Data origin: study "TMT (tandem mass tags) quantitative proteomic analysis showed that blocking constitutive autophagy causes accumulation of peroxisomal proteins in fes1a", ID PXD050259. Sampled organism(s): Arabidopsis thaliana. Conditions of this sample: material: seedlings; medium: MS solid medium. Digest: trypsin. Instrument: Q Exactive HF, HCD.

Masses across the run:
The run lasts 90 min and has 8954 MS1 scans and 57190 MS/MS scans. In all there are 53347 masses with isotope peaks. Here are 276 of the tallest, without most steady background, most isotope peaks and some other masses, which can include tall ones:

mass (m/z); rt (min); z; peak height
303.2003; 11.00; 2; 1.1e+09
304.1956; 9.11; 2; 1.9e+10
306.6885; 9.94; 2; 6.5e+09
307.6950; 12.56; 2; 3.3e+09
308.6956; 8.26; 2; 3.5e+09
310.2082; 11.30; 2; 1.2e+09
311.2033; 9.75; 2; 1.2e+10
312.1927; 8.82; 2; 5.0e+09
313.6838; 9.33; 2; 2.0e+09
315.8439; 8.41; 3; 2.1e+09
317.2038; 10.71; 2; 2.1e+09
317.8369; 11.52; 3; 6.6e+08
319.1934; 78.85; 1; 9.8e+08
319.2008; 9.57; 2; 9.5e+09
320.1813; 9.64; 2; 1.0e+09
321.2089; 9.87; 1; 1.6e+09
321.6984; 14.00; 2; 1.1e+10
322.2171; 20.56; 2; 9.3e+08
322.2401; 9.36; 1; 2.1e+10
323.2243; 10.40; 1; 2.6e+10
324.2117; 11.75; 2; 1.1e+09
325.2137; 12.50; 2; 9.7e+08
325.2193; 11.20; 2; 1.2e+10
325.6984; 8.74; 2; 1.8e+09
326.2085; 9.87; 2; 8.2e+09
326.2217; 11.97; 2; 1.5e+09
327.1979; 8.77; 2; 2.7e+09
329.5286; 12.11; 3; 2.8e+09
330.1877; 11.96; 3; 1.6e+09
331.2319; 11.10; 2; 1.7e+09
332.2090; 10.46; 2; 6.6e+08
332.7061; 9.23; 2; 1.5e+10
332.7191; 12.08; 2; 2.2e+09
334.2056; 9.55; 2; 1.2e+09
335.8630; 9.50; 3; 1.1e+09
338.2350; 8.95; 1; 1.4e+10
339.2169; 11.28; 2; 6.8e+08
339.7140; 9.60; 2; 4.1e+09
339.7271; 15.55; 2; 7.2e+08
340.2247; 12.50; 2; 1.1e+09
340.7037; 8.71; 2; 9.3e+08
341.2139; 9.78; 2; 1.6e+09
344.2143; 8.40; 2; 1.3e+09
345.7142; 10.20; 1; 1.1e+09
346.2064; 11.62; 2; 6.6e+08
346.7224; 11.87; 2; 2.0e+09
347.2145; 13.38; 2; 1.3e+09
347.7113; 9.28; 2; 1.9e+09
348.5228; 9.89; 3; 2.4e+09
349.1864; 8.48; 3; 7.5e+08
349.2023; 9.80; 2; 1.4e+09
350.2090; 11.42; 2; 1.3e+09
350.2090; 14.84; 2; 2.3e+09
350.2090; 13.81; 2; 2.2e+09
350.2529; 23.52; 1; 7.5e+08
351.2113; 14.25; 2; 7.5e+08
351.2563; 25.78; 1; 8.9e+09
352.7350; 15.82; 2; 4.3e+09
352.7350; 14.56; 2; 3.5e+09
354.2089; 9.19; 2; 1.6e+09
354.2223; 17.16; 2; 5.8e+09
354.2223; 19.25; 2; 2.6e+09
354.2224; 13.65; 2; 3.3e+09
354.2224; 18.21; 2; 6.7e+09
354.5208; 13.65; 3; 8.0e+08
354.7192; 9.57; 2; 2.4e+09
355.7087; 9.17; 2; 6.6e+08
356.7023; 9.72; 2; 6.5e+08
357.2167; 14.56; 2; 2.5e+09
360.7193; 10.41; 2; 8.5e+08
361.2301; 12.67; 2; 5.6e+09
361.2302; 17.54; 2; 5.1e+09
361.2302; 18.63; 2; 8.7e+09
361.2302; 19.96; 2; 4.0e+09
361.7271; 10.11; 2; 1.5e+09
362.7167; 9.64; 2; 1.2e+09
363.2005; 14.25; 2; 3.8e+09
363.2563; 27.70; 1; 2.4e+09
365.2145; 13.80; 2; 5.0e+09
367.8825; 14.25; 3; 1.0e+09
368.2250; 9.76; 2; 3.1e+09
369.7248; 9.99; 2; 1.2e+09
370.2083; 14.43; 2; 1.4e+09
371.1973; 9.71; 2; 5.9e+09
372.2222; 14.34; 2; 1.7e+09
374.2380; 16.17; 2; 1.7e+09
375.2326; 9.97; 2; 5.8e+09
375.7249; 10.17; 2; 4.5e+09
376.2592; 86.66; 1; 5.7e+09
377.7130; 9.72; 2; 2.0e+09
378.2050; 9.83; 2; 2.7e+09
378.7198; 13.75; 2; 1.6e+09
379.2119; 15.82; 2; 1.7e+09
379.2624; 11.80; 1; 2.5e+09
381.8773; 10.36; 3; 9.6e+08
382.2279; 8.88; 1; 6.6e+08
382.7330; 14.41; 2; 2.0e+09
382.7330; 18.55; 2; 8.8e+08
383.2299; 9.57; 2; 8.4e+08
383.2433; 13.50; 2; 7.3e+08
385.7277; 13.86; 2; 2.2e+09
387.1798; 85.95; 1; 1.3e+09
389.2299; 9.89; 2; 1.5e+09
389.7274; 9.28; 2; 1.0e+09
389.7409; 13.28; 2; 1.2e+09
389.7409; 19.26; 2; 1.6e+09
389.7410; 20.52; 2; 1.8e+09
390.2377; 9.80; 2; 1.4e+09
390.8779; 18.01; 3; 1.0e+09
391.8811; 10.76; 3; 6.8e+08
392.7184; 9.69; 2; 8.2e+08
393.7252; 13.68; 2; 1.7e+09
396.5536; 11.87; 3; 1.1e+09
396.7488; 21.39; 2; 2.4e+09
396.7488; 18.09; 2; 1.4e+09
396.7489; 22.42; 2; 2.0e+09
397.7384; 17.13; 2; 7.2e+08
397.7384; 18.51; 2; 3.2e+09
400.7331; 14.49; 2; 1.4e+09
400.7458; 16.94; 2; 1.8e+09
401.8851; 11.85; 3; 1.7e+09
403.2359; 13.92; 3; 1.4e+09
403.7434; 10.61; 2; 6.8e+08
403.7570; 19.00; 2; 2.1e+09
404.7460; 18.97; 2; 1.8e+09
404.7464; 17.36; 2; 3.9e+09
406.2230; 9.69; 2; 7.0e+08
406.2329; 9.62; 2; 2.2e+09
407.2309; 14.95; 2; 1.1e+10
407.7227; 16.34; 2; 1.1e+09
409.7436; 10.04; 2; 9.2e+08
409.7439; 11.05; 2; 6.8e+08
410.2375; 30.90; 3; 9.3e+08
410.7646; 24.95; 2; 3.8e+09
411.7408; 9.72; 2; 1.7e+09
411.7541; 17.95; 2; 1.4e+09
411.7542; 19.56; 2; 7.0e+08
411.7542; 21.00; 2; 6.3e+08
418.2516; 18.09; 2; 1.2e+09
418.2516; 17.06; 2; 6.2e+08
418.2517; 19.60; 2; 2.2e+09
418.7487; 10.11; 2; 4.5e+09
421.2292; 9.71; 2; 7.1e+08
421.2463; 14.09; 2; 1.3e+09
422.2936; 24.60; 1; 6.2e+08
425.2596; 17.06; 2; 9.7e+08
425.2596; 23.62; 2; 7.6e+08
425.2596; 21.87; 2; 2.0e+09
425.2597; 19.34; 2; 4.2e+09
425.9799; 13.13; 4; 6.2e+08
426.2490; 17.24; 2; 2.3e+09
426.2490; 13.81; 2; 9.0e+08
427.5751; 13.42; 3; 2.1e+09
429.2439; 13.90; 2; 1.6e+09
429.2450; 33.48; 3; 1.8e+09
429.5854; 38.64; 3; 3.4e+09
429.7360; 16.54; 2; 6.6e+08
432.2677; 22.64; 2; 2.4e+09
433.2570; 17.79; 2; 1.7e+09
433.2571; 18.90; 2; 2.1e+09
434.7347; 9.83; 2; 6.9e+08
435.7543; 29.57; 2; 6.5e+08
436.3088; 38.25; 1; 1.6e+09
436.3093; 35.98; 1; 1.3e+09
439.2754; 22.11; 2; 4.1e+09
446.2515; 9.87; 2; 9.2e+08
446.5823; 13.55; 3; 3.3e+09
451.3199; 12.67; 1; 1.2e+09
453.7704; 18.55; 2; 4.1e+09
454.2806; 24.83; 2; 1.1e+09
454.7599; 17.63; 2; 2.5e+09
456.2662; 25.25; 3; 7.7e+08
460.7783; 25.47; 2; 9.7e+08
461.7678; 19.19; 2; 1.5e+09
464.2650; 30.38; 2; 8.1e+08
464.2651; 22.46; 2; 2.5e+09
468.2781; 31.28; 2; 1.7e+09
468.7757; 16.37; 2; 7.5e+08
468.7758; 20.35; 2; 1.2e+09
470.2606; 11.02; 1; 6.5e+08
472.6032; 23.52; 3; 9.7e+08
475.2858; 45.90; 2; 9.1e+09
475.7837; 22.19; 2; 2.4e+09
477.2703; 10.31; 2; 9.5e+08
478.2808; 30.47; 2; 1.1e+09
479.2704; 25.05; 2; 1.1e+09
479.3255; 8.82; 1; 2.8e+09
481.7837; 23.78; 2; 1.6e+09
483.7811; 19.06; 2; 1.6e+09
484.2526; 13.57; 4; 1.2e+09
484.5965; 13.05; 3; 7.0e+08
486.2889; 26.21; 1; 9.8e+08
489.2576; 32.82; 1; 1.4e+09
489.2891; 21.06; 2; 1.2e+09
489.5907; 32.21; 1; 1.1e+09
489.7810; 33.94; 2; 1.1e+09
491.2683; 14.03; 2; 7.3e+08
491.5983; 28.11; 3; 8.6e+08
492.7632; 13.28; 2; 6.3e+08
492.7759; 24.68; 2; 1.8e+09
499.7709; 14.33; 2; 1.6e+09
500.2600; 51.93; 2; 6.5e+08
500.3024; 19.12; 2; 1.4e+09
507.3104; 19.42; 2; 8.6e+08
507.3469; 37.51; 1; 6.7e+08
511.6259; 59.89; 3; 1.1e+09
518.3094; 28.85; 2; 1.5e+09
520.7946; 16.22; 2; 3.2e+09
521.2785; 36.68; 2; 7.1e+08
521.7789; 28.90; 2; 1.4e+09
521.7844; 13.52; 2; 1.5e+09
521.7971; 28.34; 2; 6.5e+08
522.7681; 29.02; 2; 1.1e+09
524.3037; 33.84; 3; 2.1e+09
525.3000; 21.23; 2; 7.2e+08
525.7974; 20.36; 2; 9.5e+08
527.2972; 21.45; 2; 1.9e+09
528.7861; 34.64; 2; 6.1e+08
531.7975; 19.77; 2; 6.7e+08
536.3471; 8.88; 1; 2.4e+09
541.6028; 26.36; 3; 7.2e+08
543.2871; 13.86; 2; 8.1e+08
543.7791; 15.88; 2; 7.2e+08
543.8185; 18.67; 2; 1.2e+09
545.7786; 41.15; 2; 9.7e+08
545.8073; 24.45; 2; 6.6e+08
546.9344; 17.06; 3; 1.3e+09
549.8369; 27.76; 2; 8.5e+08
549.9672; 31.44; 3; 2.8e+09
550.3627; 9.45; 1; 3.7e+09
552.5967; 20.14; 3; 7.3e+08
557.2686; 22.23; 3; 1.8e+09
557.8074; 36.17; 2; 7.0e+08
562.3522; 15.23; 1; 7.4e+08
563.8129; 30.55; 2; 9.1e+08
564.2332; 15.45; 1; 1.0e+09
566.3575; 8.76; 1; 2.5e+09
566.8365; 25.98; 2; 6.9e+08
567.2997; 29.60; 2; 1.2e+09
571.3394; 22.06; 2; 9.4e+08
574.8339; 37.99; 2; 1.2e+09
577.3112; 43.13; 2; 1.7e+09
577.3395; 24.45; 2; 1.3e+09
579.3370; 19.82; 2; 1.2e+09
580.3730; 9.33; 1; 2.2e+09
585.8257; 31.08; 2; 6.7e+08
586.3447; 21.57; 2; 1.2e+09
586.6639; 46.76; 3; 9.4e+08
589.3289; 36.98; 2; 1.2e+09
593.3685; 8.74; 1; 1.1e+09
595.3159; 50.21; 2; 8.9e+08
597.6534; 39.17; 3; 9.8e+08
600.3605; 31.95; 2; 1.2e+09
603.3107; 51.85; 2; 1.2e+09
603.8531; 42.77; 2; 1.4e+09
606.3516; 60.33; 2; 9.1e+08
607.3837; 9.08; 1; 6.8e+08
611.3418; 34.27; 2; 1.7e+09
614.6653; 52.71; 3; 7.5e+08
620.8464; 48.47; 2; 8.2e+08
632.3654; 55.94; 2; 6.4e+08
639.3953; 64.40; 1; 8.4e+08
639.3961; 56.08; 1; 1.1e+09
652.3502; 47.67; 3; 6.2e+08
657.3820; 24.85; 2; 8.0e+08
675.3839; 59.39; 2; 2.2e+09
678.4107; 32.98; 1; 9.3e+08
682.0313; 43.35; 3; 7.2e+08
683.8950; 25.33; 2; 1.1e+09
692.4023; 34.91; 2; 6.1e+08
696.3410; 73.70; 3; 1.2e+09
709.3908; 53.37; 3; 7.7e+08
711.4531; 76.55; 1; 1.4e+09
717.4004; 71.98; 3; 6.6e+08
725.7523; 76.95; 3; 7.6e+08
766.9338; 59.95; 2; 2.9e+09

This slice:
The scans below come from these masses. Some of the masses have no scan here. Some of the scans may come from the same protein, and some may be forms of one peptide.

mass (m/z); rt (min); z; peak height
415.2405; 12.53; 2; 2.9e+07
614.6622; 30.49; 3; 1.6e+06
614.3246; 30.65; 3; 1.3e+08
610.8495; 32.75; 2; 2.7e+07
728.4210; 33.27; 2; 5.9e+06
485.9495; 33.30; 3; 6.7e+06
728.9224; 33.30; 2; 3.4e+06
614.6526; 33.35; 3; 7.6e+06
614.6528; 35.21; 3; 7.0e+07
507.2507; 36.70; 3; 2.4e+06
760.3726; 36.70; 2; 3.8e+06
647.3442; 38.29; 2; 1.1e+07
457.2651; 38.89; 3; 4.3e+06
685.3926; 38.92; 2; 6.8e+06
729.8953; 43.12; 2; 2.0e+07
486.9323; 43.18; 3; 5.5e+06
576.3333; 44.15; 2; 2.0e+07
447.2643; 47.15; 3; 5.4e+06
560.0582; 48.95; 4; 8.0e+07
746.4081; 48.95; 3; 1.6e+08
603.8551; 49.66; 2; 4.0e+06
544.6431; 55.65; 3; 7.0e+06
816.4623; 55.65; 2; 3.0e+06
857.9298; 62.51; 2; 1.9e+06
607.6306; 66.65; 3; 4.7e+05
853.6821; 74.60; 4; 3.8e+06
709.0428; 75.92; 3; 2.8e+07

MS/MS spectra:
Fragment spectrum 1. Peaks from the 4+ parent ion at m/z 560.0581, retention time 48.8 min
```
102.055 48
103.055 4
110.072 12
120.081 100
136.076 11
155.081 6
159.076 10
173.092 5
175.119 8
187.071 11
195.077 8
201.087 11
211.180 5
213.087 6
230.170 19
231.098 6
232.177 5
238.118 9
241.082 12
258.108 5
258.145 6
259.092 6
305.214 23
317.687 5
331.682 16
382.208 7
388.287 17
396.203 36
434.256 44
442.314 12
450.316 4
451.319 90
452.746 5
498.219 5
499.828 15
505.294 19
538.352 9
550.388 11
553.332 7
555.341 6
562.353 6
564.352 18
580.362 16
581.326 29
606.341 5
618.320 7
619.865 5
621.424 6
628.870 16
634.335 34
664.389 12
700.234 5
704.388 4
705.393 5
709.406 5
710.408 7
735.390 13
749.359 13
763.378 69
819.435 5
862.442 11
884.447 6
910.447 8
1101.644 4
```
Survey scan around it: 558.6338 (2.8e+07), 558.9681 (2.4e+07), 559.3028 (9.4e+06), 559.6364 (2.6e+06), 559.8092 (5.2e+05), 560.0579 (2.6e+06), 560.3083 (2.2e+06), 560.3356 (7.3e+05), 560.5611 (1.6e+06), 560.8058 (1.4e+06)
Fragment annotation:
mz,ion
451.319,y1
442.314,y2++
499.828,y3++
564.352,y4++
628.870,y5++
664.389,y6++
434.256,b1
505.294,b2
634.335,b3
763.378,b4
910.447,b5
555.341,y4-H2O++
619.865,y5-H2O++
606.341,a3
173.092,internal AE-CO
201.087,internal AE
231.098,internal EE-CO
241.082,internal EE-H2O
259.092,internal EE
102.055,immonium E
120.081,immonium F
305.214,intact tag
Best candidate: (tmtpro)-EAEEFAEEDK(tmtpro)K(tmtpro) (99%)

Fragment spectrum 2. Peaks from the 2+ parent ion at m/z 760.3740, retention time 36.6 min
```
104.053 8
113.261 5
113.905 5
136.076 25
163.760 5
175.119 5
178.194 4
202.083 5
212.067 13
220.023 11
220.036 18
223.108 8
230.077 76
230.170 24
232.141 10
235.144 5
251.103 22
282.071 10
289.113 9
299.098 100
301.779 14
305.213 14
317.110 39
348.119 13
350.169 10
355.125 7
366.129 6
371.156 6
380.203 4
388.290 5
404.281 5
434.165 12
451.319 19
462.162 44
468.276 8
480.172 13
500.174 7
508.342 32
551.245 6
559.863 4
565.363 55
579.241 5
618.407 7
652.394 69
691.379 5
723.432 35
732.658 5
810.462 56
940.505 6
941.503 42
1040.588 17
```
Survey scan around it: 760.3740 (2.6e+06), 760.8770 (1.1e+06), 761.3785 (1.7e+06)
Fragment annotation:
mz,ion
451.319,y1
508.342,y2
565.363,y3
652.394,y4
723.432,y5
810.462,y6
941.503,y7
230.077,b2
317.110,b3
480.172,b4
579.241,b5
212.067,b2-H2O
299.098,b3-H2O
462.162,b4-H2O
202.083,a2
289.113,a3
551.245,a5
223.108,internal SY-CO
251.103,internal SY
348.119,internal DSY-H2O
350.169,internal SYV
366.129,internal DSY
104.053,immonium M
136.076,immonium Y
305.213,intact tag
Best candidate: NDSYVMSASGGK(tmtpro) (99%)

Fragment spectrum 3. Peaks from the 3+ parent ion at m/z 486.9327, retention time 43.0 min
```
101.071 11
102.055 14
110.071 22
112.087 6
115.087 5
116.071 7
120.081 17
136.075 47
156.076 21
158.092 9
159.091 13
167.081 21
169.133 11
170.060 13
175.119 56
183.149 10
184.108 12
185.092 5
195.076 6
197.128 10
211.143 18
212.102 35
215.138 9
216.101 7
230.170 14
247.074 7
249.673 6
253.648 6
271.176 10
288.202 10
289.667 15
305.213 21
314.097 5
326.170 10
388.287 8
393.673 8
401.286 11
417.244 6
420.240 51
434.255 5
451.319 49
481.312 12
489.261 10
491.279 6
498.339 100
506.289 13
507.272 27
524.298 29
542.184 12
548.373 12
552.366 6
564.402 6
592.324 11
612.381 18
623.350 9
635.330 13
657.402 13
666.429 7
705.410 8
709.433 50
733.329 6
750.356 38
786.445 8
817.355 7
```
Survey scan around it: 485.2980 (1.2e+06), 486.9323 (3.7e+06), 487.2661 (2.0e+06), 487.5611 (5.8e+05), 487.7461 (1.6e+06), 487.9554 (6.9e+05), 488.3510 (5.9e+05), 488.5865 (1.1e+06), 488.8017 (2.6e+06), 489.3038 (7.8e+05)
Fragment annotation:
mz,ion
175.119,y1
288.202,y2
401.286,y3
498.339,y4
249.673,y4++
612.381,y5
709.433,y6
420.240,b1
507.272,b2
635.330,b3
750.356,b4
158.092,y1-NH3
271.176,y2-NH3
481.312,y4-NH3
489.261,b2-H2O
733.329,b4-NH3
183.149,internal PL-CO
184.108,internal PN-CO
211.143,internal PL
212.102,internal PN
101.071,immonium Q
112.087,immonium R-NH3
305.213,intact tag
Best candidate: (tmtpro)-DSQDPNPLIR (99%)

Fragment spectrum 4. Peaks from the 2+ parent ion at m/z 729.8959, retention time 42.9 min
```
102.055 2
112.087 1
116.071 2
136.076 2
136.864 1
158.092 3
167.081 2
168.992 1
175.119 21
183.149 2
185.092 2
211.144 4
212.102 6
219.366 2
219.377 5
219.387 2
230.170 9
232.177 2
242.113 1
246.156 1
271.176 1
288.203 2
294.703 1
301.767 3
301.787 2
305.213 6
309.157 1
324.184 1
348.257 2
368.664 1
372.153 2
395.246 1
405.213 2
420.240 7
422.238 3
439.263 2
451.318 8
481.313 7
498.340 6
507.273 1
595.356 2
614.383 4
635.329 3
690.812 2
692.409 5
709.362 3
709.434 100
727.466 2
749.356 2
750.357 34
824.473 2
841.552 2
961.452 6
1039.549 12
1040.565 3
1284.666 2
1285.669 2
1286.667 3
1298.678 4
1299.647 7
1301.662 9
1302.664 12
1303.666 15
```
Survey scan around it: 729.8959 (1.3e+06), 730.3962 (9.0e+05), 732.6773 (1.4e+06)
Same neutral mass as scan 3, at another charge and at about the same time. Recurring here: that scan's b1, b2, b3, b4, y1, y2, y4 and y6.
Fragment annotation:
mz,ion
175.119,y1
288.203,y2
498.340,y4
709.434,y6
1039.549,y9
420.240,b1
507.273,b2
635.329,b3
750.357,b4
961.452,b6
1284.666,b9
158.092,y1-NH3
271.176,y2-NH3
481.313,y4-NH3
595.356,y5-NH3
692.409,y6-NH3
183.149,internal PL-CO
211.144,internal PL
212.102,internal PN
309.157,internal PNP
422.238,internal PNPL
112.087,immonium R-NH3
305.213,intact tag
1285.669,b9 isotope
1286.667,b9 2nd isotope
Best candidate: (tmtpro)-DSQDPNPLIR (99%)

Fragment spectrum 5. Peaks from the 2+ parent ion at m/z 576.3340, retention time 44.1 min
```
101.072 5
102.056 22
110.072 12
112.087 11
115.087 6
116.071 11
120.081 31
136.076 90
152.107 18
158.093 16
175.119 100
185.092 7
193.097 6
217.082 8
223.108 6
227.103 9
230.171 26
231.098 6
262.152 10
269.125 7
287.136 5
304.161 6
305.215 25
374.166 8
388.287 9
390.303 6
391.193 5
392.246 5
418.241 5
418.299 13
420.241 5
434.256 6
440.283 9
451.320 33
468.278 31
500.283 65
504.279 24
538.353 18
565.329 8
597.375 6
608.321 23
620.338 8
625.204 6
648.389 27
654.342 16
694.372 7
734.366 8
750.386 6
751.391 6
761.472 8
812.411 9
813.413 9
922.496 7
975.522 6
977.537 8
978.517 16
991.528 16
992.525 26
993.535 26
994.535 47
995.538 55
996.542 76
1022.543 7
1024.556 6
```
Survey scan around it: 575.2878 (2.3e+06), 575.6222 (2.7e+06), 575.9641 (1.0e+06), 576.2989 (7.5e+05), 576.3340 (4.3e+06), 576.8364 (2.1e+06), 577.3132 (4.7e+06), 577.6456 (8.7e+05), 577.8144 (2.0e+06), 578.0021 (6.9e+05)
Fragment annotation:
mz,ion
175.119,y1
304.161,y2
391.193,y3
504.279,y4
734.366,y6
418.299,b1
648.389,b3
761.472,b4
977.537,b6
158.093,y1-NH3
287.136,y2-NH3
374.166,y3-NH3
390.303,a1
102.056,immonium E
112.087,immonium R-NH3
305.215,intact tag
Best candidate: (tmtpro)-LTEISER (95%)
Probably mixed in: (tmtpro)-STDFGYETTTAAR, 3+, precursor 575.29. Ions: y4 418.241, b3 608.321, y6 620.338, b5 812.411

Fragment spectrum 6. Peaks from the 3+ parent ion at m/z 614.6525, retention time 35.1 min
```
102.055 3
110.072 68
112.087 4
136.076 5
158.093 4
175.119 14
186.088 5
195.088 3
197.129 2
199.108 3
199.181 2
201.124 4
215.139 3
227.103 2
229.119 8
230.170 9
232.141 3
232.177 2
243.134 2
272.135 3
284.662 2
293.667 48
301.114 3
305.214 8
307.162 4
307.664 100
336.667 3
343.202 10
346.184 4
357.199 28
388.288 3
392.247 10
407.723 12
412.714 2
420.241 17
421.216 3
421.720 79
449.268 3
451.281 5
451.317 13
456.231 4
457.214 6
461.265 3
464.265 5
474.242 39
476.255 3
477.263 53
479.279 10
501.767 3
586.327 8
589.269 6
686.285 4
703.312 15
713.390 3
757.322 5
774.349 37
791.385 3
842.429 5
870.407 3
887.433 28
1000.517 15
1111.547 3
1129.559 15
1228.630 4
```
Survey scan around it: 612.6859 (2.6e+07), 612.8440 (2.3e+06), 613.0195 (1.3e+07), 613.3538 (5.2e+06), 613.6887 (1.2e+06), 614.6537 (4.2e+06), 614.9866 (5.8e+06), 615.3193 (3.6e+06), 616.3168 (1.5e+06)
Fragment annotation:
mz,ion
175.119,y1
346.184,y3
474.242,y4
589.269,y5
703.312,y6
774.349,y7
887.433,y8
1000.517,y9
1129.559,y10
1228.630,y11
420.241,b1
477.263,b2
307.664,b3++
713.390,b4
357.199,b4++
842.429,b5
421.720,b5++
158.093,y1-NH3
272.135,y2-NH3
456.231,y4-H2O
457.214,y4-NH3
686.285,y6-NH3
757.322,y7-NH3
870.407,y8-NH3
1111.547,y10-H2O
412.714,b5-H2O++
392.247,a1
449.268,a2
586.327,a3
186.088,internal AN
195.088,internal GH
201.124,internal VE-CO
215.139,internal EI-CO
229.119,internal VE
243.134,internal EI
301.114,internal AND
102.055,immonium E
110.072,immonium H
112.087,immonium R-NH3
305.214,intact tag
Best candidate: (tmtpro)-N(deam)GHVEIIANDQGNR (99%)

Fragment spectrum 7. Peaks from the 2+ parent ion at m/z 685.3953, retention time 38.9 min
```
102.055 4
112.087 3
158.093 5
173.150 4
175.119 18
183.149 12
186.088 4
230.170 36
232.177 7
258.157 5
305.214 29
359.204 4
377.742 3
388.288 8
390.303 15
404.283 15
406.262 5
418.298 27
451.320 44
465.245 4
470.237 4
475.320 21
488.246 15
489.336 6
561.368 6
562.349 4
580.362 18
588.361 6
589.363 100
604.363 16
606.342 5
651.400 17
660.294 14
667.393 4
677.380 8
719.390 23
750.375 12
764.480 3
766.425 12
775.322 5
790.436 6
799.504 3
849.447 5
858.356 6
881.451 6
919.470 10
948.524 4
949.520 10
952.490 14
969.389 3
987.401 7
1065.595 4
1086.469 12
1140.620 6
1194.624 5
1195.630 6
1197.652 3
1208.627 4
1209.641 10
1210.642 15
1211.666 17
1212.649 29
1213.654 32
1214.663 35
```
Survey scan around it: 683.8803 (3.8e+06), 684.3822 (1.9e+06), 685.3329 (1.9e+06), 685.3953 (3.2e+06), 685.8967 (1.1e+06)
Fragment annotation:
mz,ion
451.320,y1
580.362,y2
651.400,y3
766.425,y4
881.451,y5
952.490,y6
418.298,b1
489.336,b2
604.363,b3
719.390,b4
919.470,b6
562.349,y2-H2O
390.303,a1
102.055,immonium E
305.214,intact tag
Best candidate: (tmtpro)-IADDAEK(tmtpro) (99%)

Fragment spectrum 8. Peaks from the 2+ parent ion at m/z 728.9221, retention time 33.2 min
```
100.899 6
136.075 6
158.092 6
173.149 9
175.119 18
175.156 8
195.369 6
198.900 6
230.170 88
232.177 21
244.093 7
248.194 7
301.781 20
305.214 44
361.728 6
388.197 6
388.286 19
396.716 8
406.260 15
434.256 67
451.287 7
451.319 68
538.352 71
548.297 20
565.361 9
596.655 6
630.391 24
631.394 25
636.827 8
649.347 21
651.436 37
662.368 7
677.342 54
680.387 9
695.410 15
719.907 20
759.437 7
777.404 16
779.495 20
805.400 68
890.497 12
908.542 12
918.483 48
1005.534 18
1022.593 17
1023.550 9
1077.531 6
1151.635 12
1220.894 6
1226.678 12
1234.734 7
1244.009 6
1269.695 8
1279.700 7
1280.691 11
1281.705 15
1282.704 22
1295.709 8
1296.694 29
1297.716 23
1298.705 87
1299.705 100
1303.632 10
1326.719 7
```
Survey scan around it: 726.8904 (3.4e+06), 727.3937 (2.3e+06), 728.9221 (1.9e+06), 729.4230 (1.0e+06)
Fragment annotation:
mz,ion
451.319,y1
538.352,y2
651.436,y3
779.495,y4
908.542,y5
434.256,b1
548.297,b2
677.342,b3
805.400,b4
918.483,b5
406.260,a1
649.347,a3
777.404,a4
719.907,precursor-NH3++
244.093,internal NE
305.214,intact tag
Best candidate: (tmtpro)-ENEQLSK(tmtpro) via the M+1 peak (99%)

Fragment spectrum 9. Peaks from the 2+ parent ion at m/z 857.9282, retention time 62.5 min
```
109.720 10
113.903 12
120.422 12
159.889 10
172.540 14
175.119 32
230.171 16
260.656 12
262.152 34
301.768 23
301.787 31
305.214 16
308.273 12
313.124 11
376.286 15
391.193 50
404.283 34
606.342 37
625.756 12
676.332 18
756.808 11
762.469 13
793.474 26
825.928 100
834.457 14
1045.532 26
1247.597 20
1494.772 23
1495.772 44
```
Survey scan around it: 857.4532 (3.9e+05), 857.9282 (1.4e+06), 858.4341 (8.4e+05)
Fragment annotation: none
Best candidate: no confident match

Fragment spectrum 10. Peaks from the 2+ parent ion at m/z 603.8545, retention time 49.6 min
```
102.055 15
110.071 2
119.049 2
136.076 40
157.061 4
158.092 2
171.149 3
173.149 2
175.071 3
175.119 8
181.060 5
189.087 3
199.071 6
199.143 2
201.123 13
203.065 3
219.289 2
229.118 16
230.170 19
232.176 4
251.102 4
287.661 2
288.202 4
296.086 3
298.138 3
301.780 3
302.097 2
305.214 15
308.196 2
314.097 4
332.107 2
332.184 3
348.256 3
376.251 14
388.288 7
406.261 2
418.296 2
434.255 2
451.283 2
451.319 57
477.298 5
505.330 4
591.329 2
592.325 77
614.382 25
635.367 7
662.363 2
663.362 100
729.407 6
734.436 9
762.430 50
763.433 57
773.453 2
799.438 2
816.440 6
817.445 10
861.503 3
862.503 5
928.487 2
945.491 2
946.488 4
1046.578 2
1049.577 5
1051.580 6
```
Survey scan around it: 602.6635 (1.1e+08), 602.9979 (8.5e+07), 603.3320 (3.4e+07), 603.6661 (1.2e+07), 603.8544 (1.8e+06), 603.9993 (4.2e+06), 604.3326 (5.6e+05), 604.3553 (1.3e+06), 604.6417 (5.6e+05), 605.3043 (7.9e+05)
Fragment annotation: none
Best candidate: unidentified

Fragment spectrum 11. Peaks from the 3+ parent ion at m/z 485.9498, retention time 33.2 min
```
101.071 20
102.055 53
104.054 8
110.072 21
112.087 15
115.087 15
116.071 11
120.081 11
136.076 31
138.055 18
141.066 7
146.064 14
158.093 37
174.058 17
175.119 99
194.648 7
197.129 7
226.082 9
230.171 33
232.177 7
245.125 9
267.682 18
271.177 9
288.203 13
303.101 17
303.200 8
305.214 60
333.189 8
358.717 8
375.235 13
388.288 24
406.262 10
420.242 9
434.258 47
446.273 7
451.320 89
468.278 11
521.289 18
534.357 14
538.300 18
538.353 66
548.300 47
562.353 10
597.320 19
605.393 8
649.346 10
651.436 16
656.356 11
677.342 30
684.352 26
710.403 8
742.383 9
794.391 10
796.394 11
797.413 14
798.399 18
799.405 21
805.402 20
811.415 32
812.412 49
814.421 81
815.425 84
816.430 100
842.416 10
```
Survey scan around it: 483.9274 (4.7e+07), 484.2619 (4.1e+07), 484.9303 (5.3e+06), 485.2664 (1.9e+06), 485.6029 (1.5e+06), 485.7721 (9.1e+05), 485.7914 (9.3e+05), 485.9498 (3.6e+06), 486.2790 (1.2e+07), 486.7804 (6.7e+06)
Fragment annotation:
mz,ion
451.320,y1
538.353,y2
651.436,y3
434.258,b1
548.300,b2
677.342,b3
805.402,b4
406.262,a1
649.346,a3
101.071,immonium Q
102.055,immonium E
305.214,intact tag
Best candidate: (tmtpro)-ENEQLSK(tmtpro) (99%)

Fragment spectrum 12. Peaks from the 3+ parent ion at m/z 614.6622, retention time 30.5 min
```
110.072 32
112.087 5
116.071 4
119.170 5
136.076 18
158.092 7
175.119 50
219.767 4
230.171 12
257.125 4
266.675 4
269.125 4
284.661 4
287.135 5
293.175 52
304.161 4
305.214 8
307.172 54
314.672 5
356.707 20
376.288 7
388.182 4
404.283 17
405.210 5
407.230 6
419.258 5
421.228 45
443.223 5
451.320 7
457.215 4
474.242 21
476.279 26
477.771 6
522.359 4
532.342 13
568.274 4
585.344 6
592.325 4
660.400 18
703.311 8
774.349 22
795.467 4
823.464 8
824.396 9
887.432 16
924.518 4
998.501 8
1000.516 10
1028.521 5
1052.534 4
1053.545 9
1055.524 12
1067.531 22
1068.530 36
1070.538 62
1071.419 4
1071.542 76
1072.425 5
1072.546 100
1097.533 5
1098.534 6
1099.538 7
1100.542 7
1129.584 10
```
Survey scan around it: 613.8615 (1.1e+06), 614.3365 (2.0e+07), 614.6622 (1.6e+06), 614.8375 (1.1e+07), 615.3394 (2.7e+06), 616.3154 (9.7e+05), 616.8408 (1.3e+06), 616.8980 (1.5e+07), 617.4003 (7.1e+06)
Fragment annotation:
mz,ion
175.119,y1
474.242,y4
703.311,y6
774.349,y7
887.432,y8
1000.516,y9
419.258,b1
476.279,b2
307.172,b3++
356.707,b4++
421.228,b5++
477.771,b6++
158.092,y1-NH3
457.215,y4-NH3
585.344,a3
110.072,immonium H
112.087,immonium R-NH3
305.214,intact tag
Best candidate: (tmtpro)-NGHVEIIANDQGNR via the M+1 peak (99%)

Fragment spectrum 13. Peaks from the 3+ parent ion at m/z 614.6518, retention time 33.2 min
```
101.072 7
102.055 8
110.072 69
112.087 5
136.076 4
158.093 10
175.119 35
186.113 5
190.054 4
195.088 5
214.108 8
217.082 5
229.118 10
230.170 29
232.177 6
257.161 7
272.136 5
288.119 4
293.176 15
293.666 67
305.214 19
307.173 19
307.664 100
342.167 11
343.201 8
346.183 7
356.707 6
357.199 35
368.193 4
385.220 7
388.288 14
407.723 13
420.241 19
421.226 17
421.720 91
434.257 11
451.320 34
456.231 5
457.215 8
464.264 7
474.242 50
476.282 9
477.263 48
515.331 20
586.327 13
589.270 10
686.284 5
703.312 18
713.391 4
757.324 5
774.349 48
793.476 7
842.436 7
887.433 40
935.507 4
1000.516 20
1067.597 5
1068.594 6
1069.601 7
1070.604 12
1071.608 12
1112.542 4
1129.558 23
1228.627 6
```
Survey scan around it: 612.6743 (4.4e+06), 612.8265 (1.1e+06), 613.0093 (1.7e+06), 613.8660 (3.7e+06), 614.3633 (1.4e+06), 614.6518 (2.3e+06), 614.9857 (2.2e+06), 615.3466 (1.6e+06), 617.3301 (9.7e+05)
Same precursor as scan 6, but 2 min earlier. Recurring here: scan 6's y4, y5, y6, y7, y8, y9, y10 and y11.
Fragment annotation:
mz,ion
175.119,y1
346.183,y3
474.242,y4
589.270,y5
703.312,y6
774.349,y7
887.433,y8
1000.516,y9
1129.558,y10
1228.627,y11
420.241,b1
477.263,b2
307.664,b3++
713.391,b4
357.199,b4++
842.436,b5
421.720,b5++
1068.594,b7
158.093,y1-NH3
272.136,y2-NH3
456.231,y4-H2O
457.215,y4-NH3
686.284,y6-NH3
757.324,y7-NH3
1112.542,y10-NH3
586.327,a3
195.088,internal GH
229.118,internal VE
101.072,immonium Q
102.055,immonium E
110.072,immonium H
112.087,immonium R-NH3
305.214,intact tag
1069.601,b7 isotope
Best candidate: (tmtpro)-N(deam)GHVEIIANDQGNR (99%)

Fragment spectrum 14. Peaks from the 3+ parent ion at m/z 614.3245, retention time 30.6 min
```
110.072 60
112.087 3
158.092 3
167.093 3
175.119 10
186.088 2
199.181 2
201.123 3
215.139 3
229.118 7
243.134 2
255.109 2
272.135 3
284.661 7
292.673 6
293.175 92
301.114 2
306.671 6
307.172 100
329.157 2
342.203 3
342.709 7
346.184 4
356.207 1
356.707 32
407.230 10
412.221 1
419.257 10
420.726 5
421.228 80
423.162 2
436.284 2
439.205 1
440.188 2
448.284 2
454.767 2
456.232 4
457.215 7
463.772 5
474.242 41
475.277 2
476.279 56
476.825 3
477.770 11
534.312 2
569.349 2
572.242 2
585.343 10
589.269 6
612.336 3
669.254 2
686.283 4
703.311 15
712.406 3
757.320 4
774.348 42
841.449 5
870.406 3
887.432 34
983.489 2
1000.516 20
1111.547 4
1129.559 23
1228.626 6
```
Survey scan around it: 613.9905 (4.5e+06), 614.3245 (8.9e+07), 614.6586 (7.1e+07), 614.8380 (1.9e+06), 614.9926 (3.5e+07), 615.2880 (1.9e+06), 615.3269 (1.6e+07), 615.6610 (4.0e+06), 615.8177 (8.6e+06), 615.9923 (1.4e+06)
Compared with scan 13, the neutral mass is about 0.98 Da lighter. The peaks in common include that scan's y4, y5, y6, y7, y8, y9, y10 and y11. Moved by the same mass, divided by the ion's charge: scan 13's b1 to 419.257, b2 to 476.279, b3++ to 307.172, b4 to 712.406, b4++ to 356.707.
Fragment annotation:
mz,ion
175.119,y1
346.184,y3
474.242,y4
589.269,y5
703.311,y6
774.348,y7
887.432,y8
1000.516,y9
1129.559,y10
1228.626,y11
419.257,b1
476.279,b2
307.172,b3++
712.406,b4
356.707,b4++
841.449,b5
421.228,b5++
477.770,b6++
534.312,b7++
158.092,y1-NH3
272.135,y2-NH3
329.157,y3-NH3
456.232,y4-H2O
457.215,y4-NH3
572.242,y5-NH3
686.283,y6-NH3
757.320,y7-NH3
870.406,y8-NH3
983.489,y9-NH3
1111.547,y10-H2O
412.221,b5-H2O++
448.284,a2
585.343,a3
186.088,internal AN
201.123,internal VE-CO
215.139,internal EI-CO
229.118,internal VE
243.134,internal EI
301.114,internal AND
342.203,internal VEI
110.072,immonium H
112.087,immonium R-NH3
Best candidate: (tmtpro)-NGHVEIIANDQGNR (99%)

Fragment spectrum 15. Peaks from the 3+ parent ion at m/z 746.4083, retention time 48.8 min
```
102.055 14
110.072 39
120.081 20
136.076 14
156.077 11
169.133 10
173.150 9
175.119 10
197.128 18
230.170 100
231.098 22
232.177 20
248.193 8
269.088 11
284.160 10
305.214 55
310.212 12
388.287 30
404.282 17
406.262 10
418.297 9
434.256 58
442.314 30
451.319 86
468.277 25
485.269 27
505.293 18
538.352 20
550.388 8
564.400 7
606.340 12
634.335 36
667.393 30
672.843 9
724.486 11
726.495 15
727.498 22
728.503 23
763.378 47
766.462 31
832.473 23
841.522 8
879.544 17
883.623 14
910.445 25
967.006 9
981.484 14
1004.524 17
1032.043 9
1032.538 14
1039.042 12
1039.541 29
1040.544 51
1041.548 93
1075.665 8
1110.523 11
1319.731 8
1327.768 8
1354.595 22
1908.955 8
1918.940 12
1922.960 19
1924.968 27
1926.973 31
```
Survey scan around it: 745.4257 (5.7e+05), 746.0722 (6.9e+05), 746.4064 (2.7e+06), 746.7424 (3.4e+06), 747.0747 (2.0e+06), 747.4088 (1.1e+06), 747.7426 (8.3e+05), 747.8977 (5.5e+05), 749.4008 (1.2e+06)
Same neutral mass as scan 1, at another charge and at about the same time. Shared peaks include scan 1's b1, b2, b3, b4, b5, y1 and y2++.
Fragment annotation:
mz,ion
451.319,y1
883.623,y2
442.314,y2++
1327.768,y6
434.256,b1
505.293,b2
634.335,b3
763.378,b4
910.445,b5
981.484,b6
1110.523,b7
1354.595,b9
406.262,a1
606.340,a3
102.055,immonium E
120.081,immonium F
305.214,intact tag
Best candidate: (tmtpro)-EAEEFAEEDK(tmtpro)K(tmtpro) (99%)

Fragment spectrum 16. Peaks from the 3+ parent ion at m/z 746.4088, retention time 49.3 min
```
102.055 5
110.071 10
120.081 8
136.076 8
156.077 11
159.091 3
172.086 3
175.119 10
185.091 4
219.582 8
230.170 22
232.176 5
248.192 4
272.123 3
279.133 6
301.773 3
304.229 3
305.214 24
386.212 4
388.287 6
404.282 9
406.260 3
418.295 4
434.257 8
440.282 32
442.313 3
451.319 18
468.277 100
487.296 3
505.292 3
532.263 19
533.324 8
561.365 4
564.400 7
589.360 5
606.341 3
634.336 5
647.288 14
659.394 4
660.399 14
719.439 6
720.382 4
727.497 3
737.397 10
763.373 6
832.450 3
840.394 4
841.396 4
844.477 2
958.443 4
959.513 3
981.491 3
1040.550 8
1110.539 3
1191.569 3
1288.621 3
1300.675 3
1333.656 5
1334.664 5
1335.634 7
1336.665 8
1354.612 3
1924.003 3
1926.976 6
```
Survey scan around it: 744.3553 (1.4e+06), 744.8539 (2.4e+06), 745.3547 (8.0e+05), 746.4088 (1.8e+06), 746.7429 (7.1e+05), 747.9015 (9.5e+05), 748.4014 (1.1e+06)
Same neutral mass as scan 1, at another charge. Recurring here: that scan's b1, b2, b3, b4, y1 and y2++.
Fragment annotation:
mz,ion
451.319,y1
442.313,y2++
434.257,b1
505.292,b2
634.336,b3
763.373,b4
981.491,b6
1110.539,b7
1354.612,b9
406.260,a1
606.341,a3
102.055,immonium E
120.081,immonium F
305.214,intact tag
Best candidate: (tmtpro)-EAEEFAEEDK(tmtpro)K(tmtpro) (90%)

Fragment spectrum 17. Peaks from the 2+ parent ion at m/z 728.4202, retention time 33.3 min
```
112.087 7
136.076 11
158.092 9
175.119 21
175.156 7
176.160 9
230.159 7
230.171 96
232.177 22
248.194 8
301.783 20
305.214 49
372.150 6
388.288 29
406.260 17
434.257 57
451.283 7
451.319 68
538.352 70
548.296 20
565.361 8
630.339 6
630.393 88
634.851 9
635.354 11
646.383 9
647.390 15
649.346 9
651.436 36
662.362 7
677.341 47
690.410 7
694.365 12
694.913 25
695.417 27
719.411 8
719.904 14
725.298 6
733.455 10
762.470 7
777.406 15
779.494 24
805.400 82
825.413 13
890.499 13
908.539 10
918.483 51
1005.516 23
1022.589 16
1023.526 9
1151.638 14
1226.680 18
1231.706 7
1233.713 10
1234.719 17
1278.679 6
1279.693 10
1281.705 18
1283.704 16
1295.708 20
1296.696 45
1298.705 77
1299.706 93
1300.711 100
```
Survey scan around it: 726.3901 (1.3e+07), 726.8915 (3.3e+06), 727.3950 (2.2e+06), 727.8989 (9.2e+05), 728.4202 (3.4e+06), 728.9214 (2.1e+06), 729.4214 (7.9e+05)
The same neutral mass as scan 11, in a different charge state and at about the same time. Shared peaks include that scan's b1, b2, b3, b4, y1, y2 and y3.
Fragment annotation:
mz,ion
451.319,y1
538.352,y2
651.436,y3
779.494,y4
908.539,y5
434.257,b1
548.296,b2
677.341,b3
805.400,b4
918.483,b5
1005.516,b6
762.470,y4-NH3
406.260,a1
649.346,a3
777.406,a4
719.411,precursor-H2O++
719.904,precursor-NH3++
372.150,internal NEQ
305.214,intact tag
Best candidate: (tmtpro)-ENEQLSK(tmtpro) (99%)

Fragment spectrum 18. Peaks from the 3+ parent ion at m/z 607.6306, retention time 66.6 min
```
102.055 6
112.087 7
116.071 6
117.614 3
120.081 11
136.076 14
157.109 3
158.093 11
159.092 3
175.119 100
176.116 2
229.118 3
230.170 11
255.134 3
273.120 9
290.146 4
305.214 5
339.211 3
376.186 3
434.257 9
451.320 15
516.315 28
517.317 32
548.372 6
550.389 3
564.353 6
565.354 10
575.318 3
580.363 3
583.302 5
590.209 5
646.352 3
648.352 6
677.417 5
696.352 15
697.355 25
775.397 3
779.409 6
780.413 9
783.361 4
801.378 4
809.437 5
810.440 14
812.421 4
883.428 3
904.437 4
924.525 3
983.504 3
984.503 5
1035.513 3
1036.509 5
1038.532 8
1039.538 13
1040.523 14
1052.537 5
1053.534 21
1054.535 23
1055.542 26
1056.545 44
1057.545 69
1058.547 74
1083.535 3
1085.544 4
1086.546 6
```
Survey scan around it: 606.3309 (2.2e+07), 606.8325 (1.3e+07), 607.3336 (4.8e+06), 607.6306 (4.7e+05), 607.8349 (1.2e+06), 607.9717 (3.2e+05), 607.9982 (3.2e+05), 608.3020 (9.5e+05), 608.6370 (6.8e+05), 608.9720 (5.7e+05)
Fragment annotation: none
Best candidate: none found

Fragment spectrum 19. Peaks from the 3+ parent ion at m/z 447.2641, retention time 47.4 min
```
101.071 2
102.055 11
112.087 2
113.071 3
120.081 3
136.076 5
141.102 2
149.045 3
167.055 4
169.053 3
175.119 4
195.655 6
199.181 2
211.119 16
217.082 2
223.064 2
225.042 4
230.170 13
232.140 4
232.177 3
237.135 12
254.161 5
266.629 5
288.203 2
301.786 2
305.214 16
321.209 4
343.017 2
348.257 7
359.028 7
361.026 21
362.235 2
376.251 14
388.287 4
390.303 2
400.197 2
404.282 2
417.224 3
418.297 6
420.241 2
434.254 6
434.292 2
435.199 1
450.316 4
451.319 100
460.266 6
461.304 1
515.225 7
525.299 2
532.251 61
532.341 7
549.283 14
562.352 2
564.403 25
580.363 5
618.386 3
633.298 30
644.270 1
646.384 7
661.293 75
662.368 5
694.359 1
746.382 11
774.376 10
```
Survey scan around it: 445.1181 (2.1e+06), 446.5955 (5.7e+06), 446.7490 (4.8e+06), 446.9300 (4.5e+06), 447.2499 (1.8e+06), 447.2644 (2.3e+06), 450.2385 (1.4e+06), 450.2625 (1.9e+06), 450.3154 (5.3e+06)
Fragment annotation: none
Best candidate: unassigned

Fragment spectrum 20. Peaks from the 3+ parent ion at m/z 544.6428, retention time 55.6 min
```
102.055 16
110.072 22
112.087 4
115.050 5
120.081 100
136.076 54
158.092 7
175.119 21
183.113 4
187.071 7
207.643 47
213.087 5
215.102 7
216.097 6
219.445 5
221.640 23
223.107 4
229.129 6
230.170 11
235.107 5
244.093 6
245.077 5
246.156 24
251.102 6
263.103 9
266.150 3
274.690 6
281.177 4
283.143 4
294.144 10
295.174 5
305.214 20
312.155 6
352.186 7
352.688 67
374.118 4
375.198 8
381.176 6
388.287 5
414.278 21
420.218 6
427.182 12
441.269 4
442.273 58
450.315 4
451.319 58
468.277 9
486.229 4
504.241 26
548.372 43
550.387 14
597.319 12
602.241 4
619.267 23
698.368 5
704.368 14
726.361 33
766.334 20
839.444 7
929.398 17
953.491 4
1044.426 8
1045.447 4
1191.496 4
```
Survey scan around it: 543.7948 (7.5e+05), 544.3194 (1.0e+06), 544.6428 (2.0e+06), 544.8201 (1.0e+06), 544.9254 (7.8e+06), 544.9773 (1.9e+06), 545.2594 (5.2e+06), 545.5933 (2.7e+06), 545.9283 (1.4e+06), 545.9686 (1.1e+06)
Fragment annotation:
mz,ion
451.319,y1
550.387,y2
468.277,b1
597.319,b2
726.361,b3
839.444,b4
953.491,b6
698.368,a3
244.093,internal GGE
102.055,immonium E
136.076,immonium Y
305.214,intact tag
Best candidate: (tmtpro)-YEELGGEVK(tmtpro) (99%)
Probably mixed in: (tmtpro)-HFDYFDEEAR, 3+, precursor 544.93. Ions: y1 175.119, y2 246.156, y3 375.198, y4 504.241, y5 619.267, b3 704.368, y6 766.334, y7 929.398, y8 1044.426, y9 1191.496

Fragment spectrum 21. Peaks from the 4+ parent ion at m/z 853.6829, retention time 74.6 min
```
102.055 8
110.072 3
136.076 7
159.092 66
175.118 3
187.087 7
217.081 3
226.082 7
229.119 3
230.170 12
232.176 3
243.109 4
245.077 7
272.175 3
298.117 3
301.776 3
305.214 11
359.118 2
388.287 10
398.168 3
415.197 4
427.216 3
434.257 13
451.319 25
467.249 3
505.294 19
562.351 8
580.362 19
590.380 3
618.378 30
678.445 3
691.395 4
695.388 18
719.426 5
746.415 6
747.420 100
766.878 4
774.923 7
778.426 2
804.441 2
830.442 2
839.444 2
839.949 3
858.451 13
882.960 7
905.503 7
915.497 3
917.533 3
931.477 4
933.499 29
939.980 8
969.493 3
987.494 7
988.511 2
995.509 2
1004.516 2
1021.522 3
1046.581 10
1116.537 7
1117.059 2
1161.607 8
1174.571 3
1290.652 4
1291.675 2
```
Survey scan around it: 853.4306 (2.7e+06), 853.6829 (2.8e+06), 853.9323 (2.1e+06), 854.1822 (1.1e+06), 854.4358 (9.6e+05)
Fragment annotation:
mz,ion
451.319,y1
580.362,y2
695.388,y3
858.451,y4
987.494,y5
1116.537,y6
774.923,y7++
839.444,y8++
882.960,y9++
939.980,y10++
434.257,b1
505.294,b2
618.378,b3
747.420,b4
933.499,b5
1046.581,b6
1161.607,b7
1290.652,b8
562.351,y2-H2O
830.442,y8-H2O++
931.477,y10-NH3++
915.497,b5-H2O
590.380,a3
719.426,a4
905.503,a5
217.081,internal SE
229.119,internal LD
243.109,internal NQ
245.077,internal DE
359.118,internal DEN
415.197,internal WLD
691.395,internal EK(tmtpro)E
778.426,internal SEK(tmtpro)E
102.055,immonium E
136.076,immonium Y
159.092,immonium W
305.214,intact tag
839.949,y8++ isotope
Best candidate: (tmtpro)-EALEWLDENQNSEK(tmtpro)EEYDEK(tmtpro) via the M+1 peak (98%)

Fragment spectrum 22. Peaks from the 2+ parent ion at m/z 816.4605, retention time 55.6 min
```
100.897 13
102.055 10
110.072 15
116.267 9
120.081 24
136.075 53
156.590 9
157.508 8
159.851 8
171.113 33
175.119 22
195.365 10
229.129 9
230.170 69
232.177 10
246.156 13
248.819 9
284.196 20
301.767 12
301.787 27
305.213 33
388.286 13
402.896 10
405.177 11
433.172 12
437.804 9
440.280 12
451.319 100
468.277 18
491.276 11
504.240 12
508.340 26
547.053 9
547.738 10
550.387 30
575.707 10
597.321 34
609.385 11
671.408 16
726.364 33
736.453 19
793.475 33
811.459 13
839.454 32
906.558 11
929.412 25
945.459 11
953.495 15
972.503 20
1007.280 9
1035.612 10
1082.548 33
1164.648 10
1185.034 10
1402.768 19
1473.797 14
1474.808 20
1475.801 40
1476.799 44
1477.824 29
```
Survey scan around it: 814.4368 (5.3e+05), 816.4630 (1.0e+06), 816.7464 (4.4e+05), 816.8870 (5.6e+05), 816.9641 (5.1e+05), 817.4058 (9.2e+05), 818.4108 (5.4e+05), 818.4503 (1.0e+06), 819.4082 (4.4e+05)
Same neutral mass as scan 20, at another charge and at about the same time. Shared peaks include scan 20's b1, b2, b3, b4, b6, y1 and y2.
Fragment annotation:
mz,ion
451.319,y1
550.387,y2
736.453,y4
793.475,y5
906.558,y6
1035.612,y7
1164.648,y8
468.277,b1
597.321,b2
726.364,b3
839.454,b4
953.495,b6
1082.548,b7
440.280,a1
811.459,a4
102.055,immonium E
136.075,immonium Y
305.213,intact tag
Best candidate: (tmtpro)-YEELGGEVK(tmtpro) (99%)

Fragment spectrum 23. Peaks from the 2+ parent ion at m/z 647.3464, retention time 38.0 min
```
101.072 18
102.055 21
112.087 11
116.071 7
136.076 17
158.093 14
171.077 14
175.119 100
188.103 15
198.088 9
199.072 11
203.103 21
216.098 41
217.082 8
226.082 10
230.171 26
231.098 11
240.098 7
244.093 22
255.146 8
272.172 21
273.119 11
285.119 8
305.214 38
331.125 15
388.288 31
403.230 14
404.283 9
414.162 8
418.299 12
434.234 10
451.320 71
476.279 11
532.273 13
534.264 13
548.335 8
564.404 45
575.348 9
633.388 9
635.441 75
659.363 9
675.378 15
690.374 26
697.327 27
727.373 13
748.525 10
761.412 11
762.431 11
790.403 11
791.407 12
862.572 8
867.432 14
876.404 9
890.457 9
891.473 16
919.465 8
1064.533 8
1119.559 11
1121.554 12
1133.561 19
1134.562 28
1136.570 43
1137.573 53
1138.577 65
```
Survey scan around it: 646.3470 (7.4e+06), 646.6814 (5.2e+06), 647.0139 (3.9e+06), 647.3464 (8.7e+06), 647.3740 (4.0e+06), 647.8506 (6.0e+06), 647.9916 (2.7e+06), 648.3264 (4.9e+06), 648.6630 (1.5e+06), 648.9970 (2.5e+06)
Fragment annotation:
mz,ion
175.119,y1
403.230,y3
532.273,y4
876.404,y7
418.299,b1
633.388,b3
762.431,b4
891.473,b5
158.093,y1-NH3
273.119,y2-NH3
101.072,immonium Q
102.055,immonium E
112.087,immonium R-NH3
305.214,intact tag
Best candidate: (tmtpro)-LSQEEIDR (55%)
Probably mixed in: (tmtpro)-NGVDAENAGIYGSQSR, 3+, precursor 647.99. Ions: b2 476.279, y5 534.264, b3 575.348, b4 690.374, y6 697.327, b5 761.412, y8 867.432, b6 890.457

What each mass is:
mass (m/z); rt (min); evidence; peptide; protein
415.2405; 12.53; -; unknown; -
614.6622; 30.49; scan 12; (tmtpro)-NGHVEIIANDQGNR via the M+1 peak; BIP1 (or a close relative)
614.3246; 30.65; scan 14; (tmtpro)-NGHVEIIANDQGNR; BIP1 (or a close relative)
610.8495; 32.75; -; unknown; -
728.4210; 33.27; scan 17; (tmtpro)-ENEQLSK(tmtpro); TPR4 (or a close relative)
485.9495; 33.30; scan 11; (tmtpro)-ENEQLSK(tmtpro); TPR4 (or a close relative)
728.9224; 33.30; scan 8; (tmtpro)-ENEQLSK(tmtpro) via the M+1 peak; TPR4 (or a close relative)
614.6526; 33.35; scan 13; (tmtpro)-N(deam)GHVEIIANDQGNR; BIP1 (or a close relative)
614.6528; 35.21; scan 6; (tmtpro)-N(deam)GHVEIIANDQGNR; BIP1 (or a close relative)
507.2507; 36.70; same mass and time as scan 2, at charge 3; NDSYVMSASGGK(tmtpro); TPR4 (or a close relative)
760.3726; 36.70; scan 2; NDSYVMSASGGK(tmtpro); TPR4 (or a close relative)
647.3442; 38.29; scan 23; (tmtpro)-LSQEEIDR (uncertain); BIP1 (or a close relative), if the peptide is right
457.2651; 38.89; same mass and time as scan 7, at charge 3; (tmtpro)-IADDAEK(tmtpro); TPR4
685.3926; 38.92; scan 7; (tmtpro)-IADDAEK(tmtpro); TPR4
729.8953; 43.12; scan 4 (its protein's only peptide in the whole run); (tmtpro)-DSQDPNPLIR; BETAB-AD (or a close relative) (rests on one peptide)
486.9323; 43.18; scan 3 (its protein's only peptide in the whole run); (tmtpro)-DSQDPNPLIR; BETAB-AD (or a close relative) (rests on one peptide)
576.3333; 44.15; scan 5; (tmtpro)-LTEISER; TPR4
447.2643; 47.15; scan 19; unknown; -
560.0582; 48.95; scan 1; (tmtpro)-EAEEFAEEDK(tmtpro)K(tmtpro); BIP1 (or a close relative)
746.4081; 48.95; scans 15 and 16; (tmtpro)-EAEEFAEEDK(tmtpro)K(tmtpro); BIP1 (or a close relative)
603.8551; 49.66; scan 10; unknown; -
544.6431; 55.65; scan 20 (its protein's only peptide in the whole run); (tmtpro)-YEELGGEVK(tmtpro); Uncharacterized protein At5g10460 (Q8RXZ5) (rests on one peptide)
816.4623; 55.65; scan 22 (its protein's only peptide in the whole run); (tmtpro)-YEELGGEVK(tmtpro); Uncharacterized protein At5g10460 (Q8RXZ5) (rests on one peptide)
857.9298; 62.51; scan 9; unknown; -
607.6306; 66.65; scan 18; unknown; -
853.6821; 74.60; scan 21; (tmtpro)-EALEWLDENQNSEK(tmtpro)EEYDEK(tmtpro) via the M+1 peak; BIP1 (or a close relative)
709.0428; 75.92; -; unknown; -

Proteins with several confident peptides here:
- Scans 1, 6, 12, 13, 14, 15, 16 and 21: 3 peptides of Heat shock 70 kDa protein BIP1 (BIP1, Q9LKR3). These scans cover residues 54-67, 552-562 and 608-627 of its 669 residues. Each could also come from a close relative. Scan 23 may belong here too.
- Scans 2, 5, 7, 8, 11 and 17: 4 peptides of Topless-related protein 4 (TPR4, Q27GK7). These scans cover residues 126-132, 746-752, 758-764 and 856-867 of its 1135 residues. 2 of the peptides could also come from a close relative.